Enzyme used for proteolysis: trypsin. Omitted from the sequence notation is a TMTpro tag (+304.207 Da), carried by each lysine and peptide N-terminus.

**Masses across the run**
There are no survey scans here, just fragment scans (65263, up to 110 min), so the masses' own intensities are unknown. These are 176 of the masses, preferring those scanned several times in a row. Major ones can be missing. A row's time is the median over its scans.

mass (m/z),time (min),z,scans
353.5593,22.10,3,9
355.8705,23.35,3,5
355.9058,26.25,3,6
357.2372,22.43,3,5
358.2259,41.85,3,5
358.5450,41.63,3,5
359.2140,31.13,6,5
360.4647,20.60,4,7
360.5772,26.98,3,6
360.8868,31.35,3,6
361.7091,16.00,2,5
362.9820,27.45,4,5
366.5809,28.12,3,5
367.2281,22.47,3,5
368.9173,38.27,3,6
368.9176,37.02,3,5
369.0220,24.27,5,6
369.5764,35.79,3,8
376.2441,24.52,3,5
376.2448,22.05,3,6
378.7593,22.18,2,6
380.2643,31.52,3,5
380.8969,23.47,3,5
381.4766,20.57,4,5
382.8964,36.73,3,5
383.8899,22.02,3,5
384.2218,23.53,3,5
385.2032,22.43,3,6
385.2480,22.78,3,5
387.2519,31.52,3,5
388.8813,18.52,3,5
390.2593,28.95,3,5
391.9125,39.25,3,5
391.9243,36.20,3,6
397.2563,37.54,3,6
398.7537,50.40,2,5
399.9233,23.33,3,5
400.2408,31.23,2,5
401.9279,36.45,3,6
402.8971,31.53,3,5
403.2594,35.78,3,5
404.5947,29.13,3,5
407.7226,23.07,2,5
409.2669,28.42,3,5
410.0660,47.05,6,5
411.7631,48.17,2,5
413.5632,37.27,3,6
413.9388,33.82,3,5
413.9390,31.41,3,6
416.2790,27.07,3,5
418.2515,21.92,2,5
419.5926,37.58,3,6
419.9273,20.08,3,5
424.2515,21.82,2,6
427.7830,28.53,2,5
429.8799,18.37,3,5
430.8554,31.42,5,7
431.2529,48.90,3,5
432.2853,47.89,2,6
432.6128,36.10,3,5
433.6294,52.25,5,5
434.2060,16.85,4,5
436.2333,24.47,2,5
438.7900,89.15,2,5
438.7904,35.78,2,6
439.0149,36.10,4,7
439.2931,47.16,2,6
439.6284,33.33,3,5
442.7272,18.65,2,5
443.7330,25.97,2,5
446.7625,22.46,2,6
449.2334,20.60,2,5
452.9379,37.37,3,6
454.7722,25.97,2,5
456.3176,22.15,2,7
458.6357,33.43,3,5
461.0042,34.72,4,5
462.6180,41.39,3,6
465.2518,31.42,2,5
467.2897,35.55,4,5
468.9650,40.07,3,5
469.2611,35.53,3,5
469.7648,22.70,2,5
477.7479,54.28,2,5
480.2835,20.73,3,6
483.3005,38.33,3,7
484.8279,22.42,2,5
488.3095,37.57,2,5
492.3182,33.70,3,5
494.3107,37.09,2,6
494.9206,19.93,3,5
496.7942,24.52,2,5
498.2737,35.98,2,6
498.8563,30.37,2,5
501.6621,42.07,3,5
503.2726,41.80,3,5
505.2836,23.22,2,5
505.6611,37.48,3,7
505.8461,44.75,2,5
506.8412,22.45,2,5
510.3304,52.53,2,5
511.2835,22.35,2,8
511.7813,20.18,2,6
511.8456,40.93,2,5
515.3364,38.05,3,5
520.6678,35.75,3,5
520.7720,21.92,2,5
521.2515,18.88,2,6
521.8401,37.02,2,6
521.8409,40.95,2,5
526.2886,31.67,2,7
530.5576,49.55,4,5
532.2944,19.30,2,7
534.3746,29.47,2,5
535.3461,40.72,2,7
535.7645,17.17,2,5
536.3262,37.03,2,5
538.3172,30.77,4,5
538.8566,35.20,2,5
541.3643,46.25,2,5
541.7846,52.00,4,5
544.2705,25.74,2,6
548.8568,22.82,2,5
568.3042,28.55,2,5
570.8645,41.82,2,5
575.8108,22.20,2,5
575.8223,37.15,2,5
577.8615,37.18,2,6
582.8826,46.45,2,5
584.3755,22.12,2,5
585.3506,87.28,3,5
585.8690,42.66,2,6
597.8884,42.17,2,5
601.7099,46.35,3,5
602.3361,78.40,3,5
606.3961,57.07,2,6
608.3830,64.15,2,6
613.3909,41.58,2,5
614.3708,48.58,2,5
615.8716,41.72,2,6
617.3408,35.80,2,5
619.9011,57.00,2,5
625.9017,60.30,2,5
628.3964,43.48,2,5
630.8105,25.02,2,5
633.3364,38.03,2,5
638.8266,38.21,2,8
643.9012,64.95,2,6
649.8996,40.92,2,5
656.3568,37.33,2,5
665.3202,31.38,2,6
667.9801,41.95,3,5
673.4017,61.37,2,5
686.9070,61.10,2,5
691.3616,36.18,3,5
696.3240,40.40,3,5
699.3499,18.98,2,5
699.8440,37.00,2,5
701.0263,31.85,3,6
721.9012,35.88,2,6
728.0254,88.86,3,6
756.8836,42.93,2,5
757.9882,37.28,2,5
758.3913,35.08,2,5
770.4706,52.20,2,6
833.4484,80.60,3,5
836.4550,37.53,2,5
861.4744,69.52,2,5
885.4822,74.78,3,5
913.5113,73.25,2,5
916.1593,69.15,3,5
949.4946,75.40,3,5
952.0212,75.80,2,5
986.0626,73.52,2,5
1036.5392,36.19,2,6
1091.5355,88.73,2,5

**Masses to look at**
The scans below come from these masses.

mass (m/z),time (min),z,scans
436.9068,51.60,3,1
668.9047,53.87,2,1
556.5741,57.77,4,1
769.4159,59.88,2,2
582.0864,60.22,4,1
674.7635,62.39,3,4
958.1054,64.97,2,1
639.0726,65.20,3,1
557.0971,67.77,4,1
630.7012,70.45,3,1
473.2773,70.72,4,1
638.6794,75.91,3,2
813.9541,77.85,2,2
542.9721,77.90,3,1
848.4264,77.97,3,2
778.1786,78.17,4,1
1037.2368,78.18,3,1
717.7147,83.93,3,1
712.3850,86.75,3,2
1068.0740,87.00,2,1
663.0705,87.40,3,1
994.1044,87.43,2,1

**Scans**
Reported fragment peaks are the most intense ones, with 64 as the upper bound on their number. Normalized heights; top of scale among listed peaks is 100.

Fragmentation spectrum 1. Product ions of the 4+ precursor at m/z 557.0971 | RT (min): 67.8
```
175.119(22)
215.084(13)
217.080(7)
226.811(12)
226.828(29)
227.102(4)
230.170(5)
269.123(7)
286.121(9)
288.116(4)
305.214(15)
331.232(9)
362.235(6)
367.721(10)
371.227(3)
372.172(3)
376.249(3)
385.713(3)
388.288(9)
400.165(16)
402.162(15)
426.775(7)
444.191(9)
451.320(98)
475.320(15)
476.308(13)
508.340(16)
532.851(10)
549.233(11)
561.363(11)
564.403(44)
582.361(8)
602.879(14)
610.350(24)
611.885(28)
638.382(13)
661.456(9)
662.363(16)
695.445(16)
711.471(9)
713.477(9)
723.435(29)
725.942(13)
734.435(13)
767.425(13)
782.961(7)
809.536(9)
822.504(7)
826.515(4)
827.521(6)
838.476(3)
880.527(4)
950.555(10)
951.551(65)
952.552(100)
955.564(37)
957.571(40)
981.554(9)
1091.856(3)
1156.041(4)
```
Shortlist:
#1 KDVLGTVENPIK (confidence 99%)
Fragment assignments: 451.32 [y1]; 564.40 [y2]; 611.89 [b6++]; 305.21 [tag ion]; 602.88 [b6-H2O++]; 725.94 [b8++]; 476.31 [b3++]; 561.36 [b5++]; 532.85 [b4++]; 661.46 [y3]; 331.23 [y3++]; 426.78 [b2++]; 782.96 [b9++]; 371.23 [VLGT internal]
Probably co-isolated: GTFLVNPEGK (3+, m/z 557.33): 508.34 [y2]; 610.35 [b3]; 723.44 [b4]; 734.44 [y4]; 822.50 [b5]

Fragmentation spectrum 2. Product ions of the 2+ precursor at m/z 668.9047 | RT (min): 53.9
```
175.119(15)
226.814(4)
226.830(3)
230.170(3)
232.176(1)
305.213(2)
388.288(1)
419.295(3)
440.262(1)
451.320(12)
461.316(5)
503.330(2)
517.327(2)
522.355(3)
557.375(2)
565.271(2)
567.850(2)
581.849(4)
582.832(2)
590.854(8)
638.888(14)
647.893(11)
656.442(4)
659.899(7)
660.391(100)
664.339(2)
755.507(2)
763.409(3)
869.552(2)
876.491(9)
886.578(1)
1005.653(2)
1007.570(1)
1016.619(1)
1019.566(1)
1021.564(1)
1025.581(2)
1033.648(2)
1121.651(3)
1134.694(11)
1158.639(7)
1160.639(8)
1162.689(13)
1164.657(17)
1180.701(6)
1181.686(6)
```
Shortlist:
#1 RLVVGGFER (confidence 99%)
Fragment assignments: 660.39 [precursor-NH3++]; 175.12 [y1]; 1162.69 [b8]; 1134.69 [a8]; 876.49 [y8]; 659.90 [precursor-H2O++]; 461.32 [b1]; 581.85 [b8++]; 656.44 [b3-NH3]; 763.41 [y7]; 1005.65 [a7]; 305.21 [tag ion]; 755.51 [b4-NH3]; 869.55 [b6-NH3]; 565.27 [y5]; 664.34 [y6]; 557.38 [b2-NH3]; 1033.65 [b7]; 517.33 [b7++]; 1016.62 [b7-NH3]; 886.58 [b6]

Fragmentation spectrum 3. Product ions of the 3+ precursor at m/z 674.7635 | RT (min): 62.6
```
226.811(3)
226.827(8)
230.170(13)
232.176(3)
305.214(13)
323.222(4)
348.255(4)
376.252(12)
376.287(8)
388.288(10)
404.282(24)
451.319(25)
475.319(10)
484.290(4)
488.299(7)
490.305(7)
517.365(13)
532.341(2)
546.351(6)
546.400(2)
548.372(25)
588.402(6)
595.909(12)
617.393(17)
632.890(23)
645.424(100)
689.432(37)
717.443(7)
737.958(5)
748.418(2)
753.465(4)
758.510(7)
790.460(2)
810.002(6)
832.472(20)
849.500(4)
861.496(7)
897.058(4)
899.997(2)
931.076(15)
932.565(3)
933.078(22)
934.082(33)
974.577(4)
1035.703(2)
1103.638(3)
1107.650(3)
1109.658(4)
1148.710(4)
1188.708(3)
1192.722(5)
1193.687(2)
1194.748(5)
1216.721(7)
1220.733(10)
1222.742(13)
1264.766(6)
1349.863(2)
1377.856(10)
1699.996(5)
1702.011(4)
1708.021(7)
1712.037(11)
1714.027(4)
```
Shortlist:
#1 VIAEDKLPPK (confidence 99%)
Fragment assignments: 645.42 [y3]; 689.43 [b7++]; 548.37 [y2]; 451.32 [y1]; 404.28 [b1]; 632.89 [b6++]; 832.47 [b5]; 517.37 [b2]; 305.21 [tag ion]; 595.91 [y5++]; 1377.86 [b7]; 376.29 [a1]; 717.44 [b4]; 758.51 [y4]; 588.40 [b3]; 810.00 [y9++]; 1264.77 [b6]; 737.96 [b8++]; 753.47 [y8++]; 748.42 [AEDK internal]; 1349.86 [a7]; 790.46 [EDKL internal]

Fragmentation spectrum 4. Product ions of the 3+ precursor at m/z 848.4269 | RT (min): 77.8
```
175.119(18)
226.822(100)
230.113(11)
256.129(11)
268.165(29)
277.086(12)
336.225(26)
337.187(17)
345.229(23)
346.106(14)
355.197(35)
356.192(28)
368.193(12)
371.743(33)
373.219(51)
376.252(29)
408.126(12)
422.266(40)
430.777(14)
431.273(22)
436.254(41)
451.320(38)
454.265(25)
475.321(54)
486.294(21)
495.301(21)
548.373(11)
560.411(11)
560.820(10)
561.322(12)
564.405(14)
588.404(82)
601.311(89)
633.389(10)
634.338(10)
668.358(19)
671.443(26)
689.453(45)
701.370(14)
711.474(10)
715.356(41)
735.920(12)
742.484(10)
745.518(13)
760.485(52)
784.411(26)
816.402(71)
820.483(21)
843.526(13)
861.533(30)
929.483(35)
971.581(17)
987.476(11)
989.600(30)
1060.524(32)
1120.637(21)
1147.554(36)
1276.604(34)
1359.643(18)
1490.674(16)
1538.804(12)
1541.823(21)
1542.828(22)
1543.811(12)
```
Shortlist:
#1 AVITATQMM[Oxidation]ESMITNPMPTR (confidence 98%)
Fragment assignments: 601.31 [y5]; 588.40 [b3]; 816.40 [y7]; 475.32 [b2]; 760.49 [b5]; 373.22 [y3]; 689.45 [b4]; 715.36 [y6]; 1147.55 [y10]; 929.48 [y8]; 1276.60 [y11]; 1060.52 [y9]; 861.53 [b6]; 989.60 [b7]; 376.25 [b1]; 356.19 [y3-NH3]; 671.44 [b4-H2O]; 1120.64 [b8]; 1359.64 [y12-CH4SO]; 175.12 [y1]; 971.58 [b7-H2O]; 1490.67 [y13-CH4SO]; 843.53 [b6-H2O]; 277.09 [M[Oxidation]E internal]; 408.13 [MM[Oxidation]E internal]; 230.11 [TQ internal]; 560.41 [a3]; 742.48 [b5-H2O]

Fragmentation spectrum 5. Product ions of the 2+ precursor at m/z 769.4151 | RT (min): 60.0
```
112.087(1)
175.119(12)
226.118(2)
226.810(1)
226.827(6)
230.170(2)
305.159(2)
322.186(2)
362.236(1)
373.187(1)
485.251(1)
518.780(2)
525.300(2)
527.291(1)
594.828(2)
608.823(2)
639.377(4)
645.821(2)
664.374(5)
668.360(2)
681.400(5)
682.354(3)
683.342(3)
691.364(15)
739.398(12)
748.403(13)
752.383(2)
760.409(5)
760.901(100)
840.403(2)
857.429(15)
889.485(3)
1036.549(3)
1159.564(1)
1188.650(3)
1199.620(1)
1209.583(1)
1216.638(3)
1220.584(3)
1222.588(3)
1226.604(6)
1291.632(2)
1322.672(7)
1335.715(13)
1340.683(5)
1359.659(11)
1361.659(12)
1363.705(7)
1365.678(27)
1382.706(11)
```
Shortlist:
#1 GYRPQFYFR (confidence 99%)
Fragment assignments: 760.90 [precursor-NH3++]; 857.43 [y6]; 1335.72 [a8]; 175.12 [y1]; 1363.71 [b8]; 760.41 [precursor-H2O++]; 681.40 [b3]; 664.37 [b3-NH3]; 889.49 [b5-NH3]; 682.35 [b8++]; 1036.55 [b6-NH3]; 1216.64 [b7]; 1188.65 [a7]; 608.82 [b7++]; 840.40 [y6-NH3]; 518.78 [b6-NH3++]; 226.12 [PQ internal]; 322.19 [y2]; 305.16 [y2-NH3]; 525.30 [b2]; 1199.62 [b7-NH3]; 485.25 [y3]; 373.19 [PQF internal]; 527.29 [b6++]; 112.09 [imm R-NH3]; 362.24 [b1]; 1159.56 [y8-NH3]

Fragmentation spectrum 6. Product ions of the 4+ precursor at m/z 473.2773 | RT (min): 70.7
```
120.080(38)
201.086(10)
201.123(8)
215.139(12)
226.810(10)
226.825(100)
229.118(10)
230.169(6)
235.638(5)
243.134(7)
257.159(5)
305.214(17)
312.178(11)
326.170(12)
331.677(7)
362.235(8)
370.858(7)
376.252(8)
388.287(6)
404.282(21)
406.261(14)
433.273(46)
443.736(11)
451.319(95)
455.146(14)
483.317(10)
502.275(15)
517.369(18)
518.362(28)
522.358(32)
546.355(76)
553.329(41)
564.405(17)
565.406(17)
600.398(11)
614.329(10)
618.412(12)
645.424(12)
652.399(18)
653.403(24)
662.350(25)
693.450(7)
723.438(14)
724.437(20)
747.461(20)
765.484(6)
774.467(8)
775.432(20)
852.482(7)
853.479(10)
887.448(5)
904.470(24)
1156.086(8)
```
Shortlist:
#1 AGLVELVEINHVHR (confidence 99%)
Fragment assignments: 546.36 [b3]; 433.27 [b2]; 518.36 [a3]; 662.35 [y5]; 904.47 [y7]; 775.43 [y6]; 305.21 [tag ion]; 502.28 [y8++]; 645.42 [b4]; 312.18 [y2]; 443.74 [y7-H2O++]; 614.33 [y10-H2O++]; 376.25 [b1]; 774.47 [b5]; 331.68 [y5++]; 887.45 [y7-NH3]

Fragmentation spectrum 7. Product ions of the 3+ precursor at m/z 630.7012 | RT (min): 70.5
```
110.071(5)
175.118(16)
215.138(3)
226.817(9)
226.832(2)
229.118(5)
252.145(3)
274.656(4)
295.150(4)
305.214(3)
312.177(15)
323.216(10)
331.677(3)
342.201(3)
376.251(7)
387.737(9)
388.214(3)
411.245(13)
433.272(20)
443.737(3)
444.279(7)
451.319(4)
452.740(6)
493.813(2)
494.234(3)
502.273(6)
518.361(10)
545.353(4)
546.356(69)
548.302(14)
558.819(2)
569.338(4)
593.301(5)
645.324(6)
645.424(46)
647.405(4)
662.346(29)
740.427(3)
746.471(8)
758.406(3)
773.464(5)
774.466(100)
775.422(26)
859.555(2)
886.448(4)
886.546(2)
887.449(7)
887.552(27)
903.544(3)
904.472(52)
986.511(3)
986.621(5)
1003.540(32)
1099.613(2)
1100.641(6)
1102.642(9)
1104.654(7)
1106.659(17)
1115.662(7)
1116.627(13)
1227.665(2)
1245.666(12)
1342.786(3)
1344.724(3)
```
Same neutral mass as scan 6, in a different charge state and at about the same time. Recurring here: scan 6's b3, b4, b5, y2, y5, y5++, y7 and y8++.
Shortlist:
#1 AGLVELVEINHVHR (confidence 99%)
Fragment assignments: 774.47 [b5]; 546.36 [b3]; 904.47 [y7]; 645.42 [b4]; 1003.54 [y8]; 662.35 [y5]; 887.55 [b6]; 433.27 [b2]; 175.12 [y1]; 312.18 [y2]; 548.30 [y4]; 1116.63 [y9]; 411.25 [y3]; 1245.67 [y10]; 518.36 [a3]; 746.47 [a5]; 1115.66 [b8]; 376.25 [b1]; 887.45 [y7-NH3]; 645.32 [y5-NH3]; 502.27 [y8++]; 452.74 [y7++]; 110.07 [imm H]; 229.12 [VE internal]; 986.62 [b7]; 274.66 [y4++]; 295.15 [y2-NH3]; 342.20 [LVE internal]; 331.68 [y5++]; 443.74 [y7-H2O++]; 986.51 [y8-NH3]; 1344.72 [y11]; 494.23 [EINH internal]; 1342.79 [b10]; 758.41 [y6-NH3]; 740.43 [b11++]; 305.21 [tag ion]; 558.82 [y9++]; 859.56 [a6]; 1227.67 [y10-H2O]

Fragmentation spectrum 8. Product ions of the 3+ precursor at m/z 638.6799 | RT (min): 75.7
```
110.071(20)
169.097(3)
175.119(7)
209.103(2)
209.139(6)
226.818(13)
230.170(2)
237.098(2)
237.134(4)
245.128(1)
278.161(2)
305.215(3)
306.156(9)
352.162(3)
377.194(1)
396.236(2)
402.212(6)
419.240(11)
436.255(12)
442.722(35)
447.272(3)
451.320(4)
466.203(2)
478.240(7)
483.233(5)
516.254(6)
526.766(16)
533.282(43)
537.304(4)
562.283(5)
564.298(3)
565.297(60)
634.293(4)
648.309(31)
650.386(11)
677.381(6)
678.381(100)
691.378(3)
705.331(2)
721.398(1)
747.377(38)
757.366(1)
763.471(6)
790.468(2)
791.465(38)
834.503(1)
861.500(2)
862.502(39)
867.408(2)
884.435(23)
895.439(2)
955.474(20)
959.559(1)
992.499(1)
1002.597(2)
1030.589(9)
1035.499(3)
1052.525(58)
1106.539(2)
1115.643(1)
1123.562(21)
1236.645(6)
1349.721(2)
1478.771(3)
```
Shortlist:
#1 MELIAPAHVDNPFR (confidence 99%)
Fragment assignments: 678.38 [b3]; 565.30 [b2]; 1052.53 [y9]; 533.28 [y4]; 862.50 [b5]; 791.47 [b4]; 747.38 [y6]; 442.72 [y7++]; 648.31 [y5]; 884.44 [y7]; 1123.56 [y10]; 955.47 [y8]; 110.07 [imm H]; 526.77 [y9++]; 436.26 [b1]; 650.39 [a3]; 419.24 [y3]; 306.16 [PAH internal]; 1030.59 [b7]; 478.24 [y8++]; 175.12 [y1]; 516.25 [y4-NH3]; 209.14 [HV-CO internal]; 1236.65 [y11]; 763.47 [a4]; 402.21 [y3-NH3]; 562.28 [y10++]; 237.13 [HV internal]; 634.29 [PAHVDN internal]; 537.30 [a2]; 1035.50 [y9-NH3]; 169.10 [AP internal]; 1478.77 [y13]; 691.38 [b10++]; 305.22 [tag ion]; 352.16 [HVD internal]; 466.20 [HVDN internal]; 209.10 [AH internal]; 1349.72 [y12]; 1106.54 [y10-NH3]; 867.41 [y7-NH3]; 1002.60 [a7]; 245.13 [PF internal]; 377.19 [APAH internal]; 834.50 [a5]; 959.56 [b6]

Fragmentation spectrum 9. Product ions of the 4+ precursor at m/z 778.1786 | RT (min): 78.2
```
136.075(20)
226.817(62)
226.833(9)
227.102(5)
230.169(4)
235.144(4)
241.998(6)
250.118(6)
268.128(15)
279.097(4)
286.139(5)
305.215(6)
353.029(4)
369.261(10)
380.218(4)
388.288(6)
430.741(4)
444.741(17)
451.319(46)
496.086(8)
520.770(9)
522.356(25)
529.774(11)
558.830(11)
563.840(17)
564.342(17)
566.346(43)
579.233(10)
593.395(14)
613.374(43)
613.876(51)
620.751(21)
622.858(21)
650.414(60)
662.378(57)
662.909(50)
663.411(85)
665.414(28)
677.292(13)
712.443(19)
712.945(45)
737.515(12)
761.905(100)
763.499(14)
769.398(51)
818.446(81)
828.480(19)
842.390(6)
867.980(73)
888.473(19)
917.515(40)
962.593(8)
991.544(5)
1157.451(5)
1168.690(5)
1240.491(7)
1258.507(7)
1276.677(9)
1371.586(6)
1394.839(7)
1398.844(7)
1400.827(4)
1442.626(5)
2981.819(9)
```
Shortlist:
#1 TYKDGAYDLVVPSTYYVDK (confidence 99%)
Fragment assignments: 761.91 [b8++]; 818.45 [b9++]; 867.98 [b10++]; 451.32 [y1]; 566.35 [y2]; 917.52 [b11++]; 665.41 [y3]; 622.86 [b6++]; 136.08 [imm Y]; 828.48 [y4]; 268.13 [PST-H2O internal]; 558.83 [b4++]; 1276.68 [y8]; 305.22 [tag ion]; 286.14 [PST internal]; 991.54 [y5]

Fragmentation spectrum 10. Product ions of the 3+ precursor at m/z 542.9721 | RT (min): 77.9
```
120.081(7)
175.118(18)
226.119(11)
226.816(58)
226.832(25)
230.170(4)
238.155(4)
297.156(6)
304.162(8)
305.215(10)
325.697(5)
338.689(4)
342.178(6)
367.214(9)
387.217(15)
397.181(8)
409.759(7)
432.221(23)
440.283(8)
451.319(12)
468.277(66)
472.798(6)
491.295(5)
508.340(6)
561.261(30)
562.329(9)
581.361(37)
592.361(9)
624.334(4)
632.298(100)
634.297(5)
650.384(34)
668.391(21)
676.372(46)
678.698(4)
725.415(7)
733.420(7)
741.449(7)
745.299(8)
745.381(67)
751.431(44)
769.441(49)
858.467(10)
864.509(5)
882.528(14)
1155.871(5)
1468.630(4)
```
Shortlist:
#1 YLSTLLAEQER (confidence 99%)
Fragment assignments: 632.30 [y5]; 745.38 [y6]; 468.28 [b1]; 769.44 [b4]; 751.43 [b4-H2O]; 581.36 [b2]; 650.38 [b3-H2O]; 561.26 [y4]; 432.22 [y3]; 668.39 [b3]; 175.12 [y1]; 387.22 [y10+++]; 882.53 [b5]; 305.22 [tag ion]; 858.47 [y7]; 440.28 [a1]; 304.16 [y2]; 741.45 [a4]; 864.51 [b5-H2O]

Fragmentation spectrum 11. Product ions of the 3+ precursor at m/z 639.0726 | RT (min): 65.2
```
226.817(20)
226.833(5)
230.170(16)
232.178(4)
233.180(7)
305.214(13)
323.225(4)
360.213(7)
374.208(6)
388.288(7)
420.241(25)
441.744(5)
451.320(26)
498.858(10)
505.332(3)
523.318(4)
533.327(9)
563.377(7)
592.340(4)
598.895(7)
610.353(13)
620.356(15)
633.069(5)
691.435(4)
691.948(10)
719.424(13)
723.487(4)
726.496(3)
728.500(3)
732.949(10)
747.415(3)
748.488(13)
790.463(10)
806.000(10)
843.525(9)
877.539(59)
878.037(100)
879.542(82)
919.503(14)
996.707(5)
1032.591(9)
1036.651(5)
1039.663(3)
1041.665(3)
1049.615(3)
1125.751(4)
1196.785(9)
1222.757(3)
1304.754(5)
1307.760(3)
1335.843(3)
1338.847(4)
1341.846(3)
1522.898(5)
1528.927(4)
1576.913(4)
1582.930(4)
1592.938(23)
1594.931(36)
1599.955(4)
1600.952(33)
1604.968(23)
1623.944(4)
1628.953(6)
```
Shortlist:
#1 DLSVAELKK (confidence 99%)
Fragment assignments: 451.32 [y1]; 420.24 [b1]; 620.36 [b3]; 919.50 [b6]; 305.21 [tag ion]; 748.49 [y8++]; 719.42 [b4]; 790.46 [b5]; 498.86 [y3++]; 732.95 [b8++]; 691.95 [y7++]; 1032.59 [b7]; 1196.79 [y5]; 533.33 [b2]; 563.38 [y4++]; 598.90 [y5++]; 633.07 [precursor-H2O+++]; 996.71 [y3]; 1125.75 [y4]; 691.44 [a4]; 505.33 [a2]

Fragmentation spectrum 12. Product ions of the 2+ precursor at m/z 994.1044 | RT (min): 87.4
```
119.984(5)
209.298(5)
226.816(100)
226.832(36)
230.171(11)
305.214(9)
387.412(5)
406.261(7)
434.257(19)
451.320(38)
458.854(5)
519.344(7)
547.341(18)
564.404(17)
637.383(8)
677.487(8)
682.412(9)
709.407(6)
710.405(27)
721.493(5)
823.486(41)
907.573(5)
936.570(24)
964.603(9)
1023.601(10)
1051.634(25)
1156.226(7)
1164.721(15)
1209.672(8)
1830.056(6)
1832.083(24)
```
Shortlist:
#1 ELYLISGETLLK (confidence 99%)
Fragment assignments: 823.49 [b4]; 451.32 [y1]; 710.41 [b3]; 1051.63 [y7]; 936.57 [b5]; 434.26 [b1]; 547.34 [b2]; 564.40 [y2]; 1164.72 [y8]; 1023.60 [b6]; 682.41 [a3]; 305.21 [tag ion]; 964.60 [y6]; 677.49 [y3]; 1209.67 [b8]; 406.26 [a1]; 519.34 [a2]; 907.57 [y5]

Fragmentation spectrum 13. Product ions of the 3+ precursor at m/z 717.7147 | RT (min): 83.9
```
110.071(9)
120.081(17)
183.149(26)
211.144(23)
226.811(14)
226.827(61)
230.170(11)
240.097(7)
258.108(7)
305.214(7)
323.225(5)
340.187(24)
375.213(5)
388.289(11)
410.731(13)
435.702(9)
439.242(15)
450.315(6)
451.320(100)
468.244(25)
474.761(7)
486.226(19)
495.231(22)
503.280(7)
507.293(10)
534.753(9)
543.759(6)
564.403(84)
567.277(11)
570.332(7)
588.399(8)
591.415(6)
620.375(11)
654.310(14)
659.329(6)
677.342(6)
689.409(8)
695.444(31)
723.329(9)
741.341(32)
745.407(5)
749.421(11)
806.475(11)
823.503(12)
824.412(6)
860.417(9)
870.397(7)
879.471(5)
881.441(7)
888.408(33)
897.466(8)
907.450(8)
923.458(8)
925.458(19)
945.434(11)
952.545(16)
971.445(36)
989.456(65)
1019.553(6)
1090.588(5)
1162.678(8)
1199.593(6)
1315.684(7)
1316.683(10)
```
Shortlist:
#1 M[Oxidation]DSSFTPIEQMLK (confidence 99%)
Fragment assignments: 451.32 [y1]; 564.40 [y2]; 989.46 [b6]; 971.45 [b6-H2O]; 888.41 [b5]; 741.34 [b4]; 695.44 [y3]; 183.15 [PI-CO internal]; 468.24 [PIEQ internal]; 340.19 [PIE internal]; 211.14 [PI internal]; 925.46 [b6-CH4SO]; 120.08 [imm F]; 952.55 [y5]; 654.31 [b3]; 823.50 [y4]; 567.28 [b2]; 806.48 [y4-NH3]; 749.42 [y10++]; 860.42 [a5]; 723.33 [b4-H2O]; 1162.68 [y7]; 305.21 [tag ion]; 240.10 [EQ-H2O internal]; 503.28 [b2-CH4SO]; 258.11 [EQ internal]; 870.40 [b5-H2O]; 677.34 [b4-CH4SO]; 824.41 [b5-CH4SO]; 1199.59 [b8]

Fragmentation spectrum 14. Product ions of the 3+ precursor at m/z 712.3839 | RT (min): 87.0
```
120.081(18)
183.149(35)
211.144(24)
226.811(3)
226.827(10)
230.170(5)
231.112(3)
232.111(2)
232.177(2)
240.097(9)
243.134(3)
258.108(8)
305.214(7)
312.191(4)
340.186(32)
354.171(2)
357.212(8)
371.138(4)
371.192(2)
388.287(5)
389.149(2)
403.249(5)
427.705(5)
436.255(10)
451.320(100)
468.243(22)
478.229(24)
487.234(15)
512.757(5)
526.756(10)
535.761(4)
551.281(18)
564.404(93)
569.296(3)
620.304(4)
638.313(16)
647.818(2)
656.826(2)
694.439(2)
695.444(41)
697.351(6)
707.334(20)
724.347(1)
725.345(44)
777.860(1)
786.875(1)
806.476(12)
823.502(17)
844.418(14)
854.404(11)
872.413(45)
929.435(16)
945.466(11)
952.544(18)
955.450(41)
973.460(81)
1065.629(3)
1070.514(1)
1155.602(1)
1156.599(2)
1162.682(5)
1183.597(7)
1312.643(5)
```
Relative to scan 13, the neutral mass is about 15.99 Da lighter. The peaks in common include scan 13's y1, y2, y3, y4, y5 and y7. Shifted by that mass: that scan's b2 to 551.28, b3 to 638.31, b4 to 725.35, b5 to 872.41, b6 to 973.46.
Shortlist:
#1 MDSSFTPIEQMLK (confidence 99%)
Fragment assignments: 451.32 [y1]; 564.40 [y2]; 973.46 [b6]; 872.41 [b5]; 725.35 [b4]; 695.44 [y3]; 955.45 [b6-H2O]; 183.15 [PI-CO internal]; 340.19 [PIE internal]; 211.14 [PI internal]; 468.24 [PIEQ internal]; 707.33 [b4-H2O]; 120.08 [imm F]; 952.54 [y5]; 551.28 [b2]; 823.50 [y4]; 638.31 [b3]; 844.42 [a5]; 806.48 [y4-NH3]; 854.40 [b5-H2O]; 945.47 [a6]; 436.26 [b1]; 240.10 [EQ-H2O internal]; 258.11 [EQ internal]; 1183.60 [b8]; 305.21 [tag ion]; 697.35 [a4]; 1162.68 [y7]; 1312.64 [b9]; 312.19 [TPI internal]; 371.14 [EQM-H2O internal]; 620.30 [b3-H2O]; 1065.63 [y6]; 243.13 [IE internal]; 371.19 [IEQ internal]; 389.15 [EQM internal]; 1070.51 [b7]; 1155.60 [a8]

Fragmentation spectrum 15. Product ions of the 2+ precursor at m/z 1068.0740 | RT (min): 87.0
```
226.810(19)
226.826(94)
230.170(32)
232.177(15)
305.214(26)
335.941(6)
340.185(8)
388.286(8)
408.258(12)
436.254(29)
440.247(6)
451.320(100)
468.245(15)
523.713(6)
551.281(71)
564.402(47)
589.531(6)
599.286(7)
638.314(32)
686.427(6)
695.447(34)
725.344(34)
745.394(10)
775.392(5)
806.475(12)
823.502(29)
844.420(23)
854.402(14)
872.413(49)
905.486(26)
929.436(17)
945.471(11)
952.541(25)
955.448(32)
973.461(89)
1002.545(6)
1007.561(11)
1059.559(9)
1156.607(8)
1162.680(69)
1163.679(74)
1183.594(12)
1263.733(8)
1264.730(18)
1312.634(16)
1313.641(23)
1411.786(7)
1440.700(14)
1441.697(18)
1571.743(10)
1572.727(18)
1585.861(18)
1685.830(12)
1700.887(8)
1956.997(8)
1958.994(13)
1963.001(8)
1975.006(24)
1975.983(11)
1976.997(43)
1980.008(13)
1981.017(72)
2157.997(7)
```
The same neutral mass as scan 14, in a different charge state and at about the same time. Shared peaks include that scan's b8, b9, y1, y2, y3, y4, y5 and y7.
Shortlist:
#1 MDSSFTPIEQMLK (confidence 99%)
Fragment assignments: 451.32 [y1]; 973.46 [b6]; 1163.68 [y7 isotope]; 551.28 [b2]; 1162.68 [y7]; 872.41 [b5]; 564.40 [y2]; 725.34 [b4]; 695.45 [y3]; 955.45 [b6-H2O]; 638.31 [b3]; 436.25 [b1]; 823.50 [y4]; 305.21 [tag ion]; 952.54 [y5]; 844.42 [a5]; 1313.64 [b9 isotope]; 1441.70 [b10 isotope]; 1312.63 [b9]; 468.25 [PIEQ internal]; 1440.70 [b10]; 854.40 [b5-H2O]; 806.48 [y4-NH3]; 408.26 [a1]; 1183.59 [b8]; 945.47 [a6]; 1571.74 [b11]; 1059.56 [precursor-NH3++]; 340.19 [PIE internal]; 1263.73 [y8]; 599.29 [PIEQM internal]

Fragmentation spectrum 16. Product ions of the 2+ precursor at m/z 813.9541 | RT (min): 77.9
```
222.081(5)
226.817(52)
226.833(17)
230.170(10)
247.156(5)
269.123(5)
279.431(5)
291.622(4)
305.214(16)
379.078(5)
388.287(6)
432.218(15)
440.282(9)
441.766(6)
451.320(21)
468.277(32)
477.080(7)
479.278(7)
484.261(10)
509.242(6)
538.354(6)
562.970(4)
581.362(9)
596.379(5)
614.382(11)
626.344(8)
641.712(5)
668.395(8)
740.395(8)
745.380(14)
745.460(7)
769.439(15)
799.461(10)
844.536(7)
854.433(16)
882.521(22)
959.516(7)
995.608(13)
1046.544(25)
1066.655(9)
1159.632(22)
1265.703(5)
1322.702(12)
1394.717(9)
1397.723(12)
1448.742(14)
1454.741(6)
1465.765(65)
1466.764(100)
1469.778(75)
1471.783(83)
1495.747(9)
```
The same neutral mass as scan 10, at another charge and at about the same time. The peaks in common include that scan's b1, b2, b3, b4, b5, y3 and y6.
Shortlist:
#1 YLSTLLAEQER (confidence 99%)
Fragment assignments: 468.28 [b1]; 1046.54 [y9]; 1159.63 [y10]; 882.52 [b5]; 305.21 [tag ion]; 432.22 [y3]; 769.44 [b4]; 745.38 [y6]; 995.61 [b6]; 1066.66 [b7]; 440.28 [a1]; 581.36 [b2]; 668.40 [b3]; 959.52 [y8]

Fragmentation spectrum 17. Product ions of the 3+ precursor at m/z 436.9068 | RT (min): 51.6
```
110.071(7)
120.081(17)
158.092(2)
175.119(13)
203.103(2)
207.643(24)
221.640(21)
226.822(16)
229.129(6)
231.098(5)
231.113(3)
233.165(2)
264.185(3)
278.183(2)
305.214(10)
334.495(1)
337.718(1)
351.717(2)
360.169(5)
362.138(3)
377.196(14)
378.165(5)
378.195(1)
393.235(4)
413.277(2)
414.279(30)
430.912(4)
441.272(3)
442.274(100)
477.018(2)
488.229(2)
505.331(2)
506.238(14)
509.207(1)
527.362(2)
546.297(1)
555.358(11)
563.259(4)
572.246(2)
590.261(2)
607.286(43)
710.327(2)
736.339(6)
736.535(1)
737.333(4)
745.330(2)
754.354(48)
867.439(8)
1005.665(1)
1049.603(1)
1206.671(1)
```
Shortlist:
#1 HIFTEMAR (confidence 99%)
Fragment assignments: 442.27 [b1]; 754.35 [y6]; 607.29 [y5]; 414.28 [a1]; 221.64 [b1++]; 120.08 [imm F]; 377.20 [y3]; 506.24 [y4]; 175.12 [y1]; 555.36 [b2]; 305.21 [tag ion]; 867.44 [y7]; 110.07 [imm H]; 229.13 [y2-NH3]; 736.34 [y6-H2O]; 360.17 [y3-NH3]; 231.10 [TE internal]; 378.17 [FTE internal]; 393.24 [b4-H2O++]; 737.33 [y6-NH3]; 362.14 [TEM internal]; 158.09 [y1-NH3]; 203.10 [TE-CO internal]; 278.18 [b2++]; 527.36 [a2]; 488.23 [y4-H2O]; 351.72 [b3++]; 590.26 [y5-NH3]; 509.21 [FTEM internal]

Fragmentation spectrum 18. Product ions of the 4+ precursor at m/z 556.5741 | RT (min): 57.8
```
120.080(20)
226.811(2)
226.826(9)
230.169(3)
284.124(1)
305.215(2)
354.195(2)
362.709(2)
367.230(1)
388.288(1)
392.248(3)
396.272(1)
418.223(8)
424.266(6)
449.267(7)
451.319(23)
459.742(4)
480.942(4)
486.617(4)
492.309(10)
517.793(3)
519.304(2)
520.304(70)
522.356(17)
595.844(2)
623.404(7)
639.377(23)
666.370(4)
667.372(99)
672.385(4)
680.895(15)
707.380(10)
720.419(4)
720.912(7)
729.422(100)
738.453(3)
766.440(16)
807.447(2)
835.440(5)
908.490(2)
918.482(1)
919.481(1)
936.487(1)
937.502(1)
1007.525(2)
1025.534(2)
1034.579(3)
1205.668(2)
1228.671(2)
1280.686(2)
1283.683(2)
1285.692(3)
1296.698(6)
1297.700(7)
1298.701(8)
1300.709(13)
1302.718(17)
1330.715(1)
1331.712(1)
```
Shortlist:
#1 SGAFVPGIRPGEQTAK (confidence 99%)
Fragment assignments: 729.42 [y11++]; 667.37 [b4]; 520.30 [b3]; 451.32 [y1]; 639.38 [a4]; 120.08 [imm F]; 522.36 [y2]; 766.44 [b5]; 680.90 [y10++]; 492.31 [a3]; 720.91 [y11-NH3++]; 449.27 [b2]; 623.40 [y3]; 424.27 [PGIR internal]; 720.42 [y11-H2O++]; 486.62 [y11+++]; 672.39 [b11++]; 1034.58 [y7]; 392.25 [b1]; 517.79 [y7++]; 305.22 [tag ion]; 595.84 [y8++]; 284.12 [PGE internal]; 367.23 [y4-H2O++]

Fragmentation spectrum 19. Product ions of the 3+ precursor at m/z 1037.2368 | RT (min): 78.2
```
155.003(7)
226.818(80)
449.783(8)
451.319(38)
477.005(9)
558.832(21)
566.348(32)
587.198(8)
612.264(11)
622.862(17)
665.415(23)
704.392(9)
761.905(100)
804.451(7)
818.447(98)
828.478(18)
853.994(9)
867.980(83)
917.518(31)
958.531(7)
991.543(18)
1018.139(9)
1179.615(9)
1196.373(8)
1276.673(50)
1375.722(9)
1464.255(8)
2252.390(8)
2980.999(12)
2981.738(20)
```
Same neutral mass as scan 9, in a different charge state and at about the same time. The peaks in common include that scan's b10++, b11++, y1, y2, y3, y4, y5 and y8.
Shortlist:
#1 TYKDGAYDLVVPSTYYVDK (confidence 99%)
Fragment assignments: 761.91 [b8++]; 818.45 [b9++]; 867.98 [b10++]; 1276.67 [y8]; 451.32 [y1]; 566.35 [y2]; 917.52 [b11++]; 665.42 [y3]; 558.83 [b4++]; 991.54 [y5]; 828.48 [y4]; 622.86 [b6++]; 612.26 [PSTYY internal]; 704.39 [b7++]; 1179.62 [y7]

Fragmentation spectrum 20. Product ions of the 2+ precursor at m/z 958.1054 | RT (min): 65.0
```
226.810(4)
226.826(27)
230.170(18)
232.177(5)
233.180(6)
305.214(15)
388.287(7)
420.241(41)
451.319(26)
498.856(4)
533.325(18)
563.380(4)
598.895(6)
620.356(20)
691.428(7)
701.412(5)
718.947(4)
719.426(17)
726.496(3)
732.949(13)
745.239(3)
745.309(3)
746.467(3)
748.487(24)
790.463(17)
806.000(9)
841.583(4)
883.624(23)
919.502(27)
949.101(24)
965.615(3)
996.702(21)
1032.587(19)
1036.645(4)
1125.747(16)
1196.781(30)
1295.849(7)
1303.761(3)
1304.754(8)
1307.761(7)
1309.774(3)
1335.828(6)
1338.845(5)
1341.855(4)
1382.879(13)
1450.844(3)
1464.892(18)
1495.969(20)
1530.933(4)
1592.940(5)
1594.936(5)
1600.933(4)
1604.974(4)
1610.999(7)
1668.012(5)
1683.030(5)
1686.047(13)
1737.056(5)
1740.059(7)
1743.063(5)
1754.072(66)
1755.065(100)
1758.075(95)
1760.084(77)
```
The same neutral mass as scan 11, in a different charge state and at about the same time. Shared peaks include that scan's b8++, y1, y3, y4, y4++, y5, y5++ and y8++.
Shortlist:
#1 DLSVAELKK (confidence 99%)
Fragment assignments: 420.24 [b1]; 1196.78 [y5]; 919.50 [b6]; 451.32 [y1]; 748.49 [y8++]; 949.10 [precursor-H2O++]; 883.62 [y2]; 996.70 [y3]; 1495.97 [y8]; 620.36 [b3]; 1032.59 [b7]; 1464.89 [b8]; 533.33 [b2]; 790.46 [b5]; 719.43 [b4]; 1125.75 [y4]; 305.21 [tag ion]; 1382.88 [y7]; 732.95 [b8++]; 1295.85 [y6]; 691.43 [a4]; 598.90 [y5++]; 701.41 [b4-H2O]; 563.38 [y4++]; 746.47 [AELK internal]

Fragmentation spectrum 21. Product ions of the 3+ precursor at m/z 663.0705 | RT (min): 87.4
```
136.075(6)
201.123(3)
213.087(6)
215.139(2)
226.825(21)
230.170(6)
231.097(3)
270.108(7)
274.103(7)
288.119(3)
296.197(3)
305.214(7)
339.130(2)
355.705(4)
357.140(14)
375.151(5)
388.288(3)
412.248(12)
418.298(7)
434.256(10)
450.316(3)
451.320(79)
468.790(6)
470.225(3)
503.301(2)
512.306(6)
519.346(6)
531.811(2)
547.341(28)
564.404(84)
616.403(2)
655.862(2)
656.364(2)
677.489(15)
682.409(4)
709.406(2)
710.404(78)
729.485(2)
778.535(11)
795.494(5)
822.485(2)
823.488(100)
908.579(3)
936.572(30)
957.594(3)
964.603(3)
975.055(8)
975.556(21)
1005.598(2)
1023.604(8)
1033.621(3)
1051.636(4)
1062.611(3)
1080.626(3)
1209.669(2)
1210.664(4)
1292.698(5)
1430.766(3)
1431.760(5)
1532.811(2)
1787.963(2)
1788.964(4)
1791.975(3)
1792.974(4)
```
The same neutral mass as scan 12, at another charge and at about the same time. Shared peaks include scan 12's b5, b6, b8, y1, y2, y3, y6 and y7.
Shortlist:
#1 ELYLISGETLLK (confidence 99%)
Fragment assignments: 823.49 [b4]; 564.40 [y2]; 451.32 [y1]; 710.40 [b3]; 936.57 [b5]; 547.34 [b2]; 677.49 [y3]; 778.54 [y4]; 434.26 [b1]; 1023.60 [b6]; 274.10 [SGE internal]; 270.11 [GET-H2O internal]; 305.21 [tag ion]; 213.09 [ET-H2O internal]; 136.08 [imm Y]; 519.35 [a2]; 375.15 [SGET internal]; 1292.70 [b9-H2O]; 795.49 [a4]; 1051.64 [y7]; 682.41 [a3]; 908.58 [a5]; 964.60 [y6]; 201.12 [IS internal]; 231.10 [ET internal]; 1062.61 [b7-H2O]; 1080.63 [b7]; 1033.62 [y7-H2O]; 288.12 [GET internal]; 215.14 [TL internal]; 1209.67 [b8]; 1005.60 [b6-H2O]

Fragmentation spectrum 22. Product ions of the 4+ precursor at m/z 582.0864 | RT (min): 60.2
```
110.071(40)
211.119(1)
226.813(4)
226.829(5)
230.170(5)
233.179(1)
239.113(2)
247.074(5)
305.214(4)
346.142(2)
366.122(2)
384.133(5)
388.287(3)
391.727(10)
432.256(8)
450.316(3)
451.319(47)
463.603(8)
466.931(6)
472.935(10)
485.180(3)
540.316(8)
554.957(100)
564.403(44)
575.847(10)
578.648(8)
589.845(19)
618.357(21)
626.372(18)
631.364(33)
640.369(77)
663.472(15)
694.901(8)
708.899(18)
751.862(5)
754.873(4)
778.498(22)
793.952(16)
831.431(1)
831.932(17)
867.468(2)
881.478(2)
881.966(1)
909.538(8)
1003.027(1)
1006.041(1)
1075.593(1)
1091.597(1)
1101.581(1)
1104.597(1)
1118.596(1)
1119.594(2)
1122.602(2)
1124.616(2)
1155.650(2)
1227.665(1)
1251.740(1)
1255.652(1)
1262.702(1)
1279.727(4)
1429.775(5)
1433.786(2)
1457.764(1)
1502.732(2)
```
Shortlist:
#1 GTYRPVTVTHMDVLK (confidence 99%)
Fragment assignments: 554.96 [b12+++]; 640.37 [b9++]; 451.32 [y1]; 564.40 [y2]; 110.07 [imm H]; 631.36 [b9-H2O++]; 778.50 [y4]; 589.85 [b8++]; 708.90 [b10++]; 831.93 [b12++]; 663.47 [y3]; 472.94 [b10+++]; 391.73 [b4++]; 909.54 [y5]; 540.32 [b7++]; 384.13 [HMD internal]; 247.07 [MD internal]; 305.21 [tag ion]; 1279.73 [b9]; 485.18 [THMD internal]; 346.14 [MDV internal]; 239.11 [TH internal]; 211.12 [TH-CO internal]; 1251.74 [a9]; 1262.70 [b9-NH3]

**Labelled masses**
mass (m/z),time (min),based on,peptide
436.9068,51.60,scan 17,HIFTEMAR
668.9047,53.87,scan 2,RLVVGGFER
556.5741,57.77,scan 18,SGAFVPGIRPGEQTAK
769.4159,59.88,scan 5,GYRPQFYFR
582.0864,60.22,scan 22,GTYRPVTVTHMDVLK
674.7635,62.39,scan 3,VIAEDKLPPK
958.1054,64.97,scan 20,DLSVAELKK
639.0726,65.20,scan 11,DLSVAELKK
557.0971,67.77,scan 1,KDVLGTVENPIK
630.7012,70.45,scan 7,AGLVELVEINHVHR
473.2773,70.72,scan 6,AGLVELVEINHVHR
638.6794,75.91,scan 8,MELIAPAHVDNPFR
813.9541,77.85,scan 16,YLSTLLAEQER
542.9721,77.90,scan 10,YLSTLLAEQER
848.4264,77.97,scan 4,AVITATQMM[Oxidation]ESMITNPMPTR
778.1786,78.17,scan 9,TYKDGAYDLVVPSTYYVDK
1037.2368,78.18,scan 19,TYKDGAYDLVVPSTYYVDK
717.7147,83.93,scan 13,M[Oxidation]DSSFTPIEQMLK
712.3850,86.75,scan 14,MDSSFTPIEQMLK
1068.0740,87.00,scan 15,MDSSFTPIEQMLK
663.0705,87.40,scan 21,ELYLISGETLLK
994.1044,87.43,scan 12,ELYLISGETLLK